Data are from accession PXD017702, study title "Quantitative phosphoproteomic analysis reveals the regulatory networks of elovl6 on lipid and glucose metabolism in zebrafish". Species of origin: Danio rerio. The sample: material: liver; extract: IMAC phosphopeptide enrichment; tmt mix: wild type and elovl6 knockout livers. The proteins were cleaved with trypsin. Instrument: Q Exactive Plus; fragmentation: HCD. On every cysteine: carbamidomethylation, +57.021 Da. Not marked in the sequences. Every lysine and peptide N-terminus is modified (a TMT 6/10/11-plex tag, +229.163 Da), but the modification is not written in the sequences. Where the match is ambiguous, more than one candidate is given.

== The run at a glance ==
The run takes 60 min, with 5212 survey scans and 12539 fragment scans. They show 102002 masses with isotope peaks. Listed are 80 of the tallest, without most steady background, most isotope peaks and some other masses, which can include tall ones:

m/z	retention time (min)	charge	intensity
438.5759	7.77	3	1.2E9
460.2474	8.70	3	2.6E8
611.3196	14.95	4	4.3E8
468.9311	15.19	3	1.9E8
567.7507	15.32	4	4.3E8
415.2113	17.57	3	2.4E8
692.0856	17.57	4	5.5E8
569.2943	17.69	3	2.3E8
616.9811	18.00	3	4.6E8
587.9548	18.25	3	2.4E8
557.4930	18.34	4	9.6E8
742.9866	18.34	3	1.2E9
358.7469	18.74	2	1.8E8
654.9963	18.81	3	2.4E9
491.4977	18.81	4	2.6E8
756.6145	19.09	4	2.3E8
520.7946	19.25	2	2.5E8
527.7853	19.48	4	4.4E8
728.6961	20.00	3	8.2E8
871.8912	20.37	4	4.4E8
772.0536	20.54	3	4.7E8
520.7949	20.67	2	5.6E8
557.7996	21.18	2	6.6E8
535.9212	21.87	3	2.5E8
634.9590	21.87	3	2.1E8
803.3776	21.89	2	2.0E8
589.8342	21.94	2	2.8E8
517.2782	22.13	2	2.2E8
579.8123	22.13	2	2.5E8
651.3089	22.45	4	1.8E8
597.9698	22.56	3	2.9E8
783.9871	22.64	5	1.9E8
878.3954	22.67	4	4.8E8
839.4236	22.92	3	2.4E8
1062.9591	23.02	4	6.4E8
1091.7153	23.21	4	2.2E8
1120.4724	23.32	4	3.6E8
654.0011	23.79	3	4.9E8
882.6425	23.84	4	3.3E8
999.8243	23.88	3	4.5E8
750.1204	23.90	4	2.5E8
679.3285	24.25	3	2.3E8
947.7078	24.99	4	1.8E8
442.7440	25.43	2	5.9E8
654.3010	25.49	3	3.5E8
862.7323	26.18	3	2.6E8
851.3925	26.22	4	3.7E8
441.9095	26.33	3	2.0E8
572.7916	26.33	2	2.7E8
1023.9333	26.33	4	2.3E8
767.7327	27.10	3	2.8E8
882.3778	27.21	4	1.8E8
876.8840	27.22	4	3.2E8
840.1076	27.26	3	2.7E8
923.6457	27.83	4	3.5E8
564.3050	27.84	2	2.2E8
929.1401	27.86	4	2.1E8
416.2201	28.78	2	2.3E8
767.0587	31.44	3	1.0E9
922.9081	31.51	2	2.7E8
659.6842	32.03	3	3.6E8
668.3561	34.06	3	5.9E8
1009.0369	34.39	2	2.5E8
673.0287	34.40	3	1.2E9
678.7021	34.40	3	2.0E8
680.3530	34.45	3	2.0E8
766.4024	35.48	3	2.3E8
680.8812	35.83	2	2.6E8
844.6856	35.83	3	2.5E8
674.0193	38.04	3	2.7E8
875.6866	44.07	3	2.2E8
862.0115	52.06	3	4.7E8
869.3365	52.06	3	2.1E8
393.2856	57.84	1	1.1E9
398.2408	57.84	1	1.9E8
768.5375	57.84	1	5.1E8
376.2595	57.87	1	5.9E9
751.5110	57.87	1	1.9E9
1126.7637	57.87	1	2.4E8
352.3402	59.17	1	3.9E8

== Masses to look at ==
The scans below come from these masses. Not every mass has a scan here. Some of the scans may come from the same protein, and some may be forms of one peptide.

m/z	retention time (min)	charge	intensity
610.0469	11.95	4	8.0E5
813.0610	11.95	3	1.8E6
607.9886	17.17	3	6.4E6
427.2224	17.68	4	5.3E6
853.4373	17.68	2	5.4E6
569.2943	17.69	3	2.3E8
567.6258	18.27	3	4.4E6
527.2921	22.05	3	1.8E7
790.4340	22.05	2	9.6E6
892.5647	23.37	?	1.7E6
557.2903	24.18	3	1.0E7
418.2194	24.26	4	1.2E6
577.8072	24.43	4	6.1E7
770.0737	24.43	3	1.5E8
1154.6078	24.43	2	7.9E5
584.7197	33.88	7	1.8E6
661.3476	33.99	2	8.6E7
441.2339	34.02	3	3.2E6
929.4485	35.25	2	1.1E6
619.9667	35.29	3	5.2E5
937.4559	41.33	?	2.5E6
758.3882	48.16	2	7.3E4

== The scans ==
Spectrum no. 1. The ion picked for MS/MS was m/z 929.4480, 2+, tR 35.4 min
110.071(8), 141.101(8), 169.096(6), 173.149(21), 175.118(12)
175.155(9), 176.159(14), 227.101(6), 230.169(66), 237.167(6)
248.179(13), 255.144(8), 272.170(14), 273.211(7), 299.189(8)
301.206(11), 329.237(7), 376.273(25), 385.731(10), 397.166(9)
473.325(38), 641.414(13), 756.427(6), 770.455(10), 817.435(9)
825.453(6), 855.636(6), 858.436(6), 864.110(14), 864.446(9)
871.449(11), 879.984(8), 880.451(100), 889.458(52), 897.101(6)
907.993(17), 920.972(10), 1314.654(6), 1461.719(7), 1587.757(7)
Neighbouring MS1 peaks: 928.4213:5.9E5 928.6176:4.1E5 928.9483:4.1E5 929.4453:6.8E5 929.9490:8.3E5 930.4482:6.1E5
Peak labels: 880.45 is precursor-H3PO4^2, 230.17 is intact tag, 272.17 is y2, 175.12 is y1, 397.17 is b1, 255.14 is y2-NH3, 1461.72 is y14, 1314.65 is y13, 756.43 is y7
Possible sequences:
  S[+79.9663]FGGGCQVAQTALPR | 90%
From: Eukaryotic translation initiation factor 4E transporter isoform X1 (eif4enif1, A0AC58JRD3)

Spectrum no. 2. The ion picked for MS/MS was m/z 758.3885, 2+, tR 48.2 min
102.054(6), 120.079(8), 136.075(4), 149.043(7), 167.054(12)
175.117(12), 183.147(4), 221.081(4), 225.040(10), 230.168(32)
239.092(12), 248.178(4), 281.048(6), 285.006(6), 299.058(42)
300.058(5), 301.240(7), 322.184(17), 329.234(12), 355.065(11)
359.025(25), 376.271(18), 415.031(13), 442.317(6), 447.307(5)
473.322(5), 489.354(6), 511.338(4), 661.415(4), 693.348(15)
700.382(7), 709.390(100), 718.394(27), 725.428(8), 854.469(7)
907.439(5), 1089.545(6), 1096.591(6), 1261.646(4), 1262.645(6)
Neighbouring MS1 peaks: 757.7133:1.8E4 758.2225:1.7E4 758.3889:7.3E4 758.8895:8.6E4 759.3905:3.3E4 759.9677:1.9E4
Peak labels: 709.39 is precursor-H3PO4^2, 230.17 is intact tag, 322.18 is y2, 693.35 is y5, 329.23 is b1, 175.12 is y1, 725.43 is b5-H3PO4, 120.08 is imm(F), 301.24 is a1, 854.47 is b6-H3PO4, 442.32 is b2, 1096.59 is b8-H3PO4, 1089.55 is y9-H3PO4, 102.05 is imm(E), 907.44 is y7, 511.34 is b3-H3PO4
Possible sequences:
  VIS[+79.9663]VDELEFR | 99%
From: Eukaryotic translation initiation factor 4E transporter isoform X1 (eif4enif1, A0AC58JRD3)

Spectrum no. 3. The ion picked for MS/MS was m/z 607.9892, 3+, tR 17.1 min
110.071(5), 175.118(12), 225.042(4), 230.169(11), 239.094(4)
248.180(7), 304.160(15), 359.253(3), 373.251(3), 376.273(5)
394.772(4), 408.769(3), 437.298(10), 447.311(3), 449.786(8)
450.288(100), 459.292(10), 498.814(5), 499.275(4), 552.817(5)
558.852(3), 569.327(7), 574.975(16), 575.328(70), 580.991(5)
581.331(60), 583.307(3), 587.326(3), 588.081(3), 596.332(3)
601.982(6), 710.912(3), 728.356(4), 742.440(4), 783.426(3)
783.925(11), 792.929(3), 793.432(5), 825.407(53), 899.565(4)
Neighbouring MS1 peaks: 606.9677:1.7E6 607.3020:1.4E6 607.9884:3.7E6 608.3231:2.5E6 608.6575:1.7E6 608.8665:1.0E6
Peak labels: 450.29 is b5-H3PO4^2, 575.33 is precursor-H3PO4^3, 825.41 is y7, 304.16 is y2, 175.12 is y1, 230.17 is intact tag, 601.98 is precursor-H2O^3, 498.81 is b6-H3PO4^2, 499.28 is b5^2, 728.36 is y6, 899.57 is b5-H3PO4, 596.33 is b7^2, 373.25 is b3^2, 710.91 is b10-H3PO4^2, 587.33 is b7-H2O^2, 408.77 is b4^2
Possible sequences:
  ASKAT[+79.9663]PPPTEER | 99%
From: Eukaryotic translation initiation factor 4 gamma 1-like isoform X1 (eif4g1b, A0AC58HE06)

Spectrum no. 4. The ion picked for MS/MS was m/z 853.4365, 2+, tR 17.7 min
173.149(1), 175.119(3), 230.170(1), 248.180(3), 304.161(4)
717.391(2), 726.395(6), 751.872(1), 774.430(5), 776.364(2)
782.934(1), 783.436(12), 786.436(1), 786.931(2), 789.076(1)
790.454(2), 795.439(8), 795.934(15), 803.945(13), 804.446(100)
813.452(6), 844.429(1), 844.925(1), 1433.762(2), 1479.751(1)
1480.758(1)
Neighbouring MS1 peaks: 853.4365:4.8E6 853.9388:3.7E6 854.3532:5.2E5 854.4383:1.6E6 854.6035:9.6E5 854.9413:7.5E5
Peak labels: 804.45 is precursor-H3PO4^2, 304.16 is y2, 175.12 is y1, 717.39 is b8-H3PO4^2, 790.45 is y4, 1433.76 is b8-H3PO4, 230.17 is intact tag, 844.93 is precursor-NH3^2, 844.43 is precursor-H2O^2
Possible sequences:
  S[+79.9663]FSREKEER | 60%
  SFS[+79.9663]REKEER | 30%
From: Eukaryotic translation initiation factor 4 gamma 1-like isoform X1 (eif4g1b, A0AC58HE06)

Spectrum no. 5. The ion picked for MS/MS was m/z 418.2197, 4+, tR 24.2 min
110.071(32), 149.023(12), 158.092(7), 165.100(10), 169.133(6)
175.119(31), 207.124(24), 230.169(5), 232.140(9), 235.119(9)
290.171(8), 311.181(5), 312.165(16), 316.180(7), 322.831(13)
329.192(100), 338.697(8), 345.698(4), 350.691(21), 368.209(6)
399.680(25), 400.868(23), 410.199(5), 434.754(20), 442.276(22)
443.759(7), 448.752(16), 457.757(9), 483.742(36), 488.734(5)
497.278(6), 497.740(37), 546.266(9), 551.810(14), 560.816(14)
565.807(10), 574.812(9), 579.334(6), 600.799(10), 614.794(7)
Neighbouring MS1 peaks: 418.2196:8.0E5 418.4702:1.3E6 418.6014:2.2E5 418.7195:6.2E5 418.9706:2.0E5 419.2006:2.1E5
Peak labels: 329.19 is y3, 497.74 is b6^2, 110.07 is imm(H), 175.12 is y1, 399.68 is b4^2, 207.12 is int. PH-CO, 442.28 is y4, 350.69 is b4-H3PO4^2, 312.17 is y3-NH3, 448.75 is b6-H3PO4^2, 565.81 is b8-H3PO4^2, 165.10 is y3^2, 232.14 is y2, 235.12 is int. PH, 546.27 is b7^2, 290.17 is y5^2, 338.70 is y6^2, 316.18 is b3^2, 158.09 is y1-NH3, 614.79 is b8^2, 497.28 is b7-H3PO4^2, 579.33 is y5, 230.17 is intact tag, 488.73 is b6-H2O^2, 410.20 is b8^3, 311.18 is y3-H2O
Possible sequences:
  MNRS[+79.9663]PVPHLPGR | 99%
From: Eukaryotic translation initiation factor 4E transporter isoform X1 (eif4enif1, A0AC58JRD3)

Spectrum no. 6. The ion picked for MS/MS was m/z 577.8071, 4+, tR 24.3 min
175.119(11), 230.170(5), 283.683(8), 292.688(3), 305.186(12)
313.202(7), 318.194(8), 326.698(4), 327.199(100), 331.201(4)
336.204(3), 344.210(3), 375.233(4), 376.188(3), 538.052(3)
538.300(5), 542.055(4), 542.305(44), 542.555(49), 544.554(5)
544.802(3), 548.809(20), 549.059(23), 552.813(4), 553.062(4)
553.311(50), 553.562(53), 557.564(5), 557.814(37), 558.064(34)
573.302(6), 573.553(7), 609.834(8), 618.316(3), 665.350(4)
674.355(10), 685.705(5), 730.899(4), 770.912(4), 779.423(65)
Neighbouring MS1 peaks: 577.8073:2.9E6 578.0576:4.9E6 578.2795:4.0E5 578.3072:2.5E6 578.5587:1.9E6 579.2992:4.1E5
Peak labels: 327.20 is b4-H3PO4^2, 779.42 is y11^2, 553.56 is precursor-H3PO4^4 iso1, 553.31 is precursor-H3PO4^4, 175.12 is y1, 674.36 is y9^2, 609.83 is y8^2, 283.68 is b3-H2O^2, 573.55 is precursor-NH3^4, 573.30 is precursor-H2O^4, 230.17 is intact tag, 665.35 is y9-H2O^2, 730.90 is y10^2, 552.81 is y7^2, 375.23 is y3, 770.91 is y11-NH3^2, 618.32 is y5, 292.69 is b3^2, 376.19 is b4^2
Possible sequences:
  RPTS[+79.9663]PLENKENESLR | 95%
From: Eukaryotic translation initiation factor 4E transporter isoform X1 (eif4enif1, A0AC58JRD3)

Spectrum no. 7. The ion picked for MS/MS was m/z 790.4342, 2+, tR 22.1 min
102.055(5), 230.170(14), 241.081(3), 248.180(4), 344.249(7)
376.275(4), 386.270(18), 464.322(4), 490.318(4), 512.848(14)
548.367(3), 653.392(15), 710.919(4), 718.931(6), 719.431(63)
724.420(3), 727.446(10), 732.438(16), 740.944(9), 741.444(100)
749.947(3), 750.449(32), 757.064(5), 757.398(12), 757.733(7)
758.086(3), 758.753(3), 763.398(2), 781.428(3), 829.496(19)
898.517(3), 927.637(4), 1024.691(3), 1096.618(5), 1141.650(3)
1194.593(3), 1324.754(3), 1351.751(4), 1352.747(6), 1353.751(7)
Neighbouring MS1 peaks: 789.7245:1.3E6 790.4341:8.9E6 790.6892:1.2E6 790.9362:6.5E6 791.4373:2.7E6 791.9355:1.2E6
Peak labels: 741.44 is precursor-H3PO4^2, 750.45 is b5-H3PO4, 829.50 is y5, 386.27 is b1, 732.44 is y4, 653.39 is b4-H3PO4, 230.17 is intact tag, 102.06 is imm(E), 1096.62 is y8-H3PO4, 376.28 is y1, 490.32 is y2, 1194.59 is y8, 898.52 is y6-H3PO4, 781.43 is precursor-H2O^2
Possible sequences:
  RPTS[+79.9663]PLENK | 95%
From: Eukaryotic translation initiation factor 4E transporter isoform X1 (eif4enif1, A0AC58JRD3)

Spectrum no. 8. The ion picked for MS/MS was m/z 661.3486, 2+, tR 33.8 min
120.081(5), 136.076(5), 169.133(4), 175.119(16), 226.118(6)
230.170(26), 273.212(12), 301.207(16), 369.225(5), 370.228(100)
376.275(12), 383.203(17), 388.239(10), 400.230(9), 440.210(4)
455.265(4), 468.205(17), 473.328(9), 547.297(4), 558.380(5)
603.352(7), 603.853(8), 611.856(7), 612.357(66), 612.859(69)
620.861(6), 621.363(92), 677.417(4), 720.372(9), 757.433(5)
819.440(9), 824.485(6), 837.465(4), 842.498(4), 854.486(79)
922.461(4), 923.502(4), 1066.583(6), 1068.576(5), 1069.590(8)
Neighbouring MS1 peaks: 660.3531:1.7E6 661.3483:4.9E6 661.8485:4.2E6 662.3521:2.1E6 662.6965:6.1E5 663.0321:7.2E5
Peak labels: 370.23 is b2-H3PO4, 854.49 is y7, 612.86 is precursor-H3PO4^2 iso1, 612.36 is precursor-H3PO4^2, 230.17 is intact tag, 468.21 is b2, 383.20 is y3-NH3, 301.21 is b1, 175.12 is y1, 273.21 is a1, 400.23 is y3, 824.49 is b6-H3PO4, 226.12 is int. PQ, 757.43 is y6, 120.08 is imm(F), 837.47 is y7-NH3, 455.27 is int. PPLF, 923.50 is y8-H3PO4, 547.30 is y4, 922.46 is b6, 440.21 is a2, 677.42 is b5-H3PO4
Possible sequences:
  AS[+79.9663]PPLFPQR | 99%
From: Eukaryotic translation initiation factor 4E transporter isoform X1 (eif4enif1, A0AC58JRD3)

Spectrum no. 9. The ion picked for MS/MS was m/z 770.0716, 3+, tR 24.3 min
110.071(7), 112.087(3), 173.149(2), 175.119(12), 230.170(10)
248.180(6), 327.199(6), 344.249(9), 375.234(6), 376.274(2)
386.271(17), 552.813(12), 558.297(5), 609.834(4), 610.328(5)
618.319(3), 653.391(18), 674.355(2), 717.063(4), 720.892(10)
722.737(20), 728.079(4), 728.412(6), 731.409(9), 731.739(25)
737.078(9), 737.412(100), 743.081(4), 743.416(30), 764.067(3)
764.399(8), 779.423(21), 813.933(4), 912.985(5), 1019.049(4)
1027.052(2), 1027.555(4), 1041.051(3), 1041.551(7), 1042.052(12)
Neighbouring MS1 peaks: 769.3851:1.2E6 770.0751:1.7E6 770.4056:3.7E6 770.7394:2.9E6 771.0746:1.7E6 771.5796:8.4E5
Same neutral mass as scan 6, in a different charge state and at about the same time. Shared peaks include that scan's y1, y3, y5, y7^2, y8^2, y9^2 and y11^2.
Peak labels: 737.41 is precursor-H3PO4^3, 779.42 is y11^2, 653.39 is b4-H3PO4, 386.27 is b1, 175.12 is y1, 552.81 is y7^2, 230.17 is intact tag, 764.40 is precursor-NH3^3, 375.23 is y3, 327.20 is b4-H3PO4^2, 912.99 is y14-H3PO4^2, 609.83 is y8^2, 813.93 is y12-H3PO4^2, 112.09 is imm(R-NH3), 764.07 is precursor-H2O^3, 618.32 is y5, 674.36 is y9^2
Possible sequences:
  RPTS[+79.9663]PLENKENESLR | 98%
From: Eukaryotic translation initiation factor 4E transporter isoform X1 (eif4enif1, A0AC58JRD3)

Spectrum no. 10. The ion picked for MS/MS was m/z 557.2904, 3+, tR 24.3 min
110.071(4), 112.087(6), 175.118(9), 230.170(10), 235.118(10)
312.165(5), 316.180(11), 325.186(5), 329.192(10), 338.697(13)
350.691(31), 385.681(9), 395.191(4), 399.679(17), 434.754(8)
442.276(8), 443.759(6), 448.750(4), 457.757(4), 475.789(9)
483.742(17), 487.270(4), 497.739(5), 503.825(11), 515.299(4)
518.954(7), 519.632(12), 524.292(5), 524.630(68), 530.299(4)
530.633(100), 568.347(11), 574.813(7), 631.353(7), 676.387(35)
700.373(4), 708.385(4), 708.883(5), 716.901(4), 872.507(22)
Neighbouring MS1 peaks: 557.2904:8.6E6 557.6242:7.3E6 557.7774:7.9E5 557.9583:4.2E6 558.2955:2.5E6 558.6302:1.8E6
Same neutral mass as scan 5, in a different charge state and at about the same time. Recurring here: scan 5's b3^2, b4^2, b6^2, y1, y3, y4 and y6^2.
Peak labels: 524.63 is precursor-H3PO4^3, 676.39 is y6, 350.69 is b4-H3PO4^2, 872.51 is y8, 399.68 is b4^2, 338.70 is y6^2, 316.18 is b3^2, 235.12 is int. PH, 230.17 is intact tag, 329.19 is y3, 175.12 is y1, 442.28 is y4, 631.35 is b3, 112.09 is imm(R-NH3), 312.17 is y3-NH3, 497.74 is b6^2, 448.75 is b6-H3PO4^2, 110.07 is imm(H), 700.37 is b4-H3PO4
Possible sequences:
  MNRS[+79.9663]PVPHLPGR | 99%
From: Eukaryotic translation initiation factor 4E transporter isoform X1 (eif4enif1, A0AC58JRD3)

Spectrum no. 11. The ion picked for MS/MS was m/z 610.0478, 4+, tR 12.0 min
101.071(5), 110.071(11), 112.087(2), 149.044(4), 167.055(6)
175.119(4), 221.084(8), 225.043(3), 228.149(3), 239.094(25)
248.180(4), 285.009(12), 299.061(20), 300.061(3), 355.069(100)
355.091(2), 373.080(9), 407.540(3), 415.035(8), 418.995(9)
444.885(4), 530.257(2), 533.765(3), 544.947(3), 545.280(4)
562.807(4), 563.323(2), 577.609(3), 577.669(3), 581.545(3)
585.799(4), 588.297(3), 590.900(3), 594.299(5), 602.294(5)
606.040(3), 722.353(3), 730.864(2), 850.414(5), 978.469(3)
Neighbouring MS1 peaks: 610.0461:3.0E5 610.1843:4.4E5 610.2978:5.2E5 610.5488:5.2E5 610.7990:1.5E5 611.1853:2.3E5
Peak labels: 110.07 is imm(H), 101.07 is imm(Q), 850.41 is y6, 594.30 is y4, 602.29 is b8^2, 175.12 is y1, 533.77 is b7^2, 722.35 is y5, 228.15 is b2-H3PO4^2, 978.47 is y7, 112.09 is imm(R-NH3)
Possible sequences:
  RS[+79.9663]GQSLQHQQQQQQQYR | 65%
  RSGQS[+79.9663]LQHQQQQQQQYR | 25%
From: Eukaryotic translation initiation factor 4 gamma 1-like isoform X1 (eif4g1b, A0AC58HE06)

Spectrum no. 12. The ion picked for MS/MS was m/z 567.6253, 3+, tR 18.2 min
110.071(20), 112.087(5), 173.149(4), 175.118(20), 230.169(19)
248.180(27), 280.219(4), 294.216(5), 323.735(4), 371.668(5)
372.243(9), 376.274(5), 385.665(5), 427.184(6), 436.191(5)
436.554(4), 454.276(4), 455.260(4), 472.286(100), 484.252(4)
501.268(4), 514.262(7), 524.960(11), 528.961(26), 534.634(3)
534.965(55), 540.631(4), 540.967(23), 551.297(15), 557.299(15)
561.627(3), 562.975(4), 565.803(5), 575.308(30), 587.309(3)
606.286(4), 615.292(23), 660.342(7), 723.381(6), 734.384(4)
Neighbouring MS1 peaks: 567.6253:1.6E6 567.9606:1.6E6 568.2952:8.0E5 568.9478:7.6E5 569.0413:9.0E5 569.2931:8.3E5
Peak labels: 472.29 is y4, 534.97 is precursor-H3PO4^3, 615.29 is b7^2, 175.12 is y1, 230.17 is intact tag, 372.24 is b3-H3PO4^2, 112.09 is imm(R-NH3), 294.22 is b1^2, 606.29 is b7-H2O^2, 454.28 is y4-H2O, 455.26 is y4-NH3, 484.25 is b5-H2O^2, 587.31 is y5
Possible sequences:
  KSS[+79.9663]GSEDPSIR | 65%
  KS[+79.9663]SGSEDPSIR | 30%
  KSSGS[+79.9663]EDPSIR | 5%
From: DCN1-like protein 5 isoform X1 (dcun1d5, A0AC58HSZ7)

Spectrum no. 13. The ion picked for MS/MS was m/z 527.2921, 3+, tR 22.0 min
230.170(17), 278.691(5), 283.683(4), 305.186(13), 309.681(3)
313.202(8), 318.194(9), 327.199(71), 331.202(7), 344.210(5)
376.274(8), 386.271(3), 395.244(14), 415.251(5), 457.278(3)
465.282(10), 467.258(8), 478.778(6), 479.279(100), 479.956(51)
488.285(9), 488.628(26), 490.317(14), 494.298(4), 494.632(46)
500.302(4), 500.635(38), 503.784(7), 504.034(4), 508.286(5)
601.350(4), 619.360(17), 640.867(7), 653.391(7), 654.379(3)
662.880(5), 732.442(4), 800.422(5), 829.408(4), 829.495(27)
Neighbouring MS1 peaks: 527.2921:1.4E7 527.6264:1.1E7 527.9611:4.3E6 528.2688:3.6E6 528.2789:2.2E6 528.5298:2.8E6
The same neutral mass as scan 7, at another charge and at about the same time. The peaks in common include scan 7's b1, y1, y2, y4 and y5.
Peak labels: 327.20 is b4-H3PO4^2, 494.63 is precursor-H3PO4^3, 829.50 is y5, 619.36 is y3, 230.17 is intact tag, 490.32 is y2, 376.27 is y1, 653.39 is b4-H3PO4, 415.25 is y5^2, 283.68 is b3-H2O^2, 732.44 is y4, 601.35 is y3-H2O, 386.27 is b1
Possible sequences:
  RPTS[+79.9663]PLENK | 65%
  RPT[+79.9663]SPLENK | 35%
From: Eukaryotic translation initiation factor 4E transporter isoform X1 (eif4enif1, A0AC58JRD3)

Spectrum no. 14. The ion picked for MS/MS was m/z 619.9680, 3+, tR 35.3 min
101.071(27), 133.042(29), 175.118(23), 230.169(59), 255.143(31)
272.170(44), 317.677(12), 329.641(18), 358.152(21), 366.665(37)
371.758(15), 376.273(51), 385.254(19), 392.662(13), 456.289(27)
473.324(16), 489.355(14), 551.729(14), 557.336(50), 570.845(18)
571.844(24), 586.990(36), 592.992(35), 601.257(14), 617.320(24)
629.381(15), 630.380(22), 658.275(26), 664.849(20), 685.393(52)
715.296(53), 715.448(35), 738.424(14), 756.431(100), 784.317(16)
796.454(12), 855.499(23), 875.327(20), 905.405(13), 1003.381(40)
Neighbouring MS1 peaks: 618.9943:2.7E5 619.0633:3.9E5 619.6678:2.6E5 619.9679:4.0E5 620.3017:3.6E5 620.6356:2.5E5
The same neutral mass as scan 1, at another charge and at about the same time. The peaks in common include that scan's y1, y2 and y7.
Peak labels: 756.43 is y7, 230.17 is intact tag, 715.30 is b5, 685.39 is y6, 557.34 is y5, 272.17 is y2, 1003.38 is b7, 255.14 is y2-NH3, 133.04 is imm(C(cam)), 456.29 is y4, 101.07 is imm(Q), 658.28 is b4, 617.32 is b5-H3PO4, 175.12 is y1, 855.50 is y8, 875.33 is b6, 385.25 is y3, 738.42 is y7-H2O, 601.26 is b3, 905.41 is b7-H3PO4
Possible sequences:
  S[+79.9663]FGGGCQVAQTALPR | 99%
From: Eukaryotic translation initiation factor 4E transporter isoform X1 (eif4enif1, A0AC58JRD3)

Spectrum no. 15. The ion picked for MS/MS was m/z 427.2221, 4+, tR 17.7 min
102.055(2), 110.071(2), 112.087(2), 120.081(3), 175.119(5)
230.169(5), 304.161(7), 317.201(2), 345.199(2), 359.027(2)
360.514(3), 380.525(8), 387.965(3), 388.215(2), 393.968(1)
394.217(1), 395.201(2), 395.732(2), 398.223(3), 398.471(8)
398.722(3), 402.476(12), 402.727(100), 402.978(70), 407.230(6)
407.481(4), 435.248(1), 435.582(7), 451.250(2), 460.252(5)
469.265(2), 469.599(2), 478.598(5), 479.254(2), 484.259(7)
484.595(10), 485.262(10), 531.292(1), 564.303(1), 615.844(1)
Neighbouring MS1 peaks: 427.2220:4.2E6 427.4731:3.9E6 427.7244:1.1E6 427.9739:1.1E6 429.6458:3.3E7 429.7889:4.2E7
Peak labels: 402.73 is precursor-H3PO4^4, 402.98 is precursor-H3PO4^4 iso1, 304.16 is y2, 175.12 is y1, 460.25 is y5^2, 230.17 is intact tag, 120.08 is imm(F), 112.09 is imm(R-NH3), 317.20 is b1, 395.73 is y4^2, 345.20 is b4-H3PO4^2, 451.25 is y5-H2O^2, 102.06 is imm(E)
Possible sequences:
  SFS[+79.9663]REKEER | 85%
  S[+79.9663]FSREKEER | 15%
From: Eukaryotic translation initiation factor 4 gamma 1-like isoform X1 (eif4g1b, A0AC58HE06)

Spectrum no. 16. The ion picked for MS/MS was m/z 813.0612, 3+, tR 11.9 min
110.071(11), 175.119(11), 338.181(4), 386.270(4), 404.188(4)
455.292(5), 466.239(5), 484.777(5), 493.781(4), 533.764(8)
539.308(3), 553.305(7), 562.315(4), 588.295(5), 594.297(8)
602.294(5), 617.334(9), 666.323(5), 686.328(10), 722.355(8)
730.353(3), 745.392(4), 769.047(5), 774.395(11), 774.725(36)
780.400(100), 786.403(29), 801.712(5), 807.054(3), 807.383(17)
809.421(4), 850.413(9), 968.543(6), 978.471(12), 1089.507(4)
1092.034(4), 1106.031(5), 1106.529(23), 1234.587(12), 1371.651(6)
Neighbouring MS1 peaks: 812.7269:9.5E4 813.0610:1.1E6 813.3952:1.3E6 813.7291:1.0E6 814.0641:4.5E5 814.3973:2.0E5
Peak labels: 780.40 is precursor-H3PO4^3, 1106.53 is y8, 807.38 is precursor-NH3^3, 1234.59 is y9, 978.47 is y7, 110.07 is imm(H), 175.12 is y1, 686.33 is y10^2, 617.33 is b9-H3PO4^2, 850.41 is y6, 533.76 is b7^2, 722.36 is y5, 594.30 is y4, 553.31 is b8-H3PO4^2, 968.54 is b7-H3PO4, 1371.65 is y10, 666.32 is b9^2, 466.24 is y3, 455.29 is b2-H3PO4, 602.29 is b8^2, 484.78 is b7-H3PO4^2, 745.39 is b11-H3PO4^2, 1089.51 is y8-NH3, 809.42 is b12-H3PO4^2, 386.27 is b1, 338.18 is y2, 404.19 is b5-H2O^2, 807.05 is precursor-H2O^3, 730.35 is b10^2
Possible sequences:
  RS[+79.9663]GQSLQHQQQQQQQYR | 75%
  RSGQS[+79.9663]LQHQQQQQQQYR | 25%
From: Eukaryotic translation initiation factor 4 gamma 1-like isoform X1 (eif4g1b, A0AC58HE06)

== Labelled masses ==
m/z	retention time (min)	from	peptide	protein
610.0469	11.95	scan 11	RS[+79.9663]GQSLQHQQQQQQQYR (site uncertain)	eif4g1b
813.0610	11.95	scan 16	RS[+79.9663]GQSLQHQQQQQQQYR (site uncertain)	eif4g1b
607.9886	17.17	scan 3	ASKAT[+79.9663]PPPTEER	eif4g1b
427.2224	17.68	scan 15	SFS[+79.9663]REKEER (site uncertain)	eif4g1b
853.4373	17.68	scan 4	S[+79.9663]FSREKEER (site uncertain)	eif4g1b
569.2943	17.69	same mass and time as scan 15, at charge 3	SFS[+79.9663]REKEER (site uncertain)	eif4g1b
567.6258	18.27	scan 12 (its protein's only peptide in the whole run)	KSS[+79.9663]GSEDPSIR (site uncertain)	dcun1d5 (rests on one peptide)
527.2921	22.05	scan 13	RPTS[+79.9663]PLENK (site uncertain)	eif4enif1
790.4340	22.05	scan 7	RPTS[+79.9663]PLENK	eif4enif1
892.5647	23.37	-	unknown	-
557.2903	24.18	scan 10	MNRS[+79.9663]PVPHLPGR	eif4enif1
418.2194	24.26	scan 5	MNRS[+79.9663]PVPHLPGR	eif4enif1
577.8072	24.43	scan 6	RPTS[+79.9663]PLENKENESLR	eif4enif1
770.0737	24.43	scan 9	RPTS[+79.9663]PLENKENESLR	eif4enif1
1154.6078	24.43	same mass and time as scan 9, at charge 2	RPTS[+79.9663]PLENKENESLR	eif4enif1
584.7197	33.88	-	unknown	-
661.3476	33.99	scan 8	AS[+79.9663]PPLFPQR	eif4enif1
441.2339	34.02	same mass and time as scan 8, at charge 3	AS[+79.9663]PPLFPQR	eif4enif1
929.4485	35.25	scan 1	S[+79.9663]FGGGCQVAQTALPR	eif4enif1
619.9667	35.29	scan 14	S[+79.9663]FGGGCQVAQTALPR	eif4enif1
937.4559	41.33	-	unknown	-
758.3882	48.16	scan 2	VIS[+79.9663]VDELEFR	eif4enif1

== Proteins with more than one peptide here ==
- Scans 1, 2, 5, 6, 7, 8, 9, 10, 13 and 14: 6 peptides of Eukaryotic translation initiation factor 4E transporter isoform X1 (eif4enif1, A0AC58JRD3). These scans cover residues 115-144, 550-558, 645-656 and 934-943 of its 944 residues.
- Scans 3, 4, 11, 15 and 16: 3 peptides of Eukaryotic translation initiation factor 4 gamma 1-like isoform X1 (eif4g1b, A0AC58HE06). These scans cover residues 547-558, 759-775 and 1264-1272 of its 1693 residues.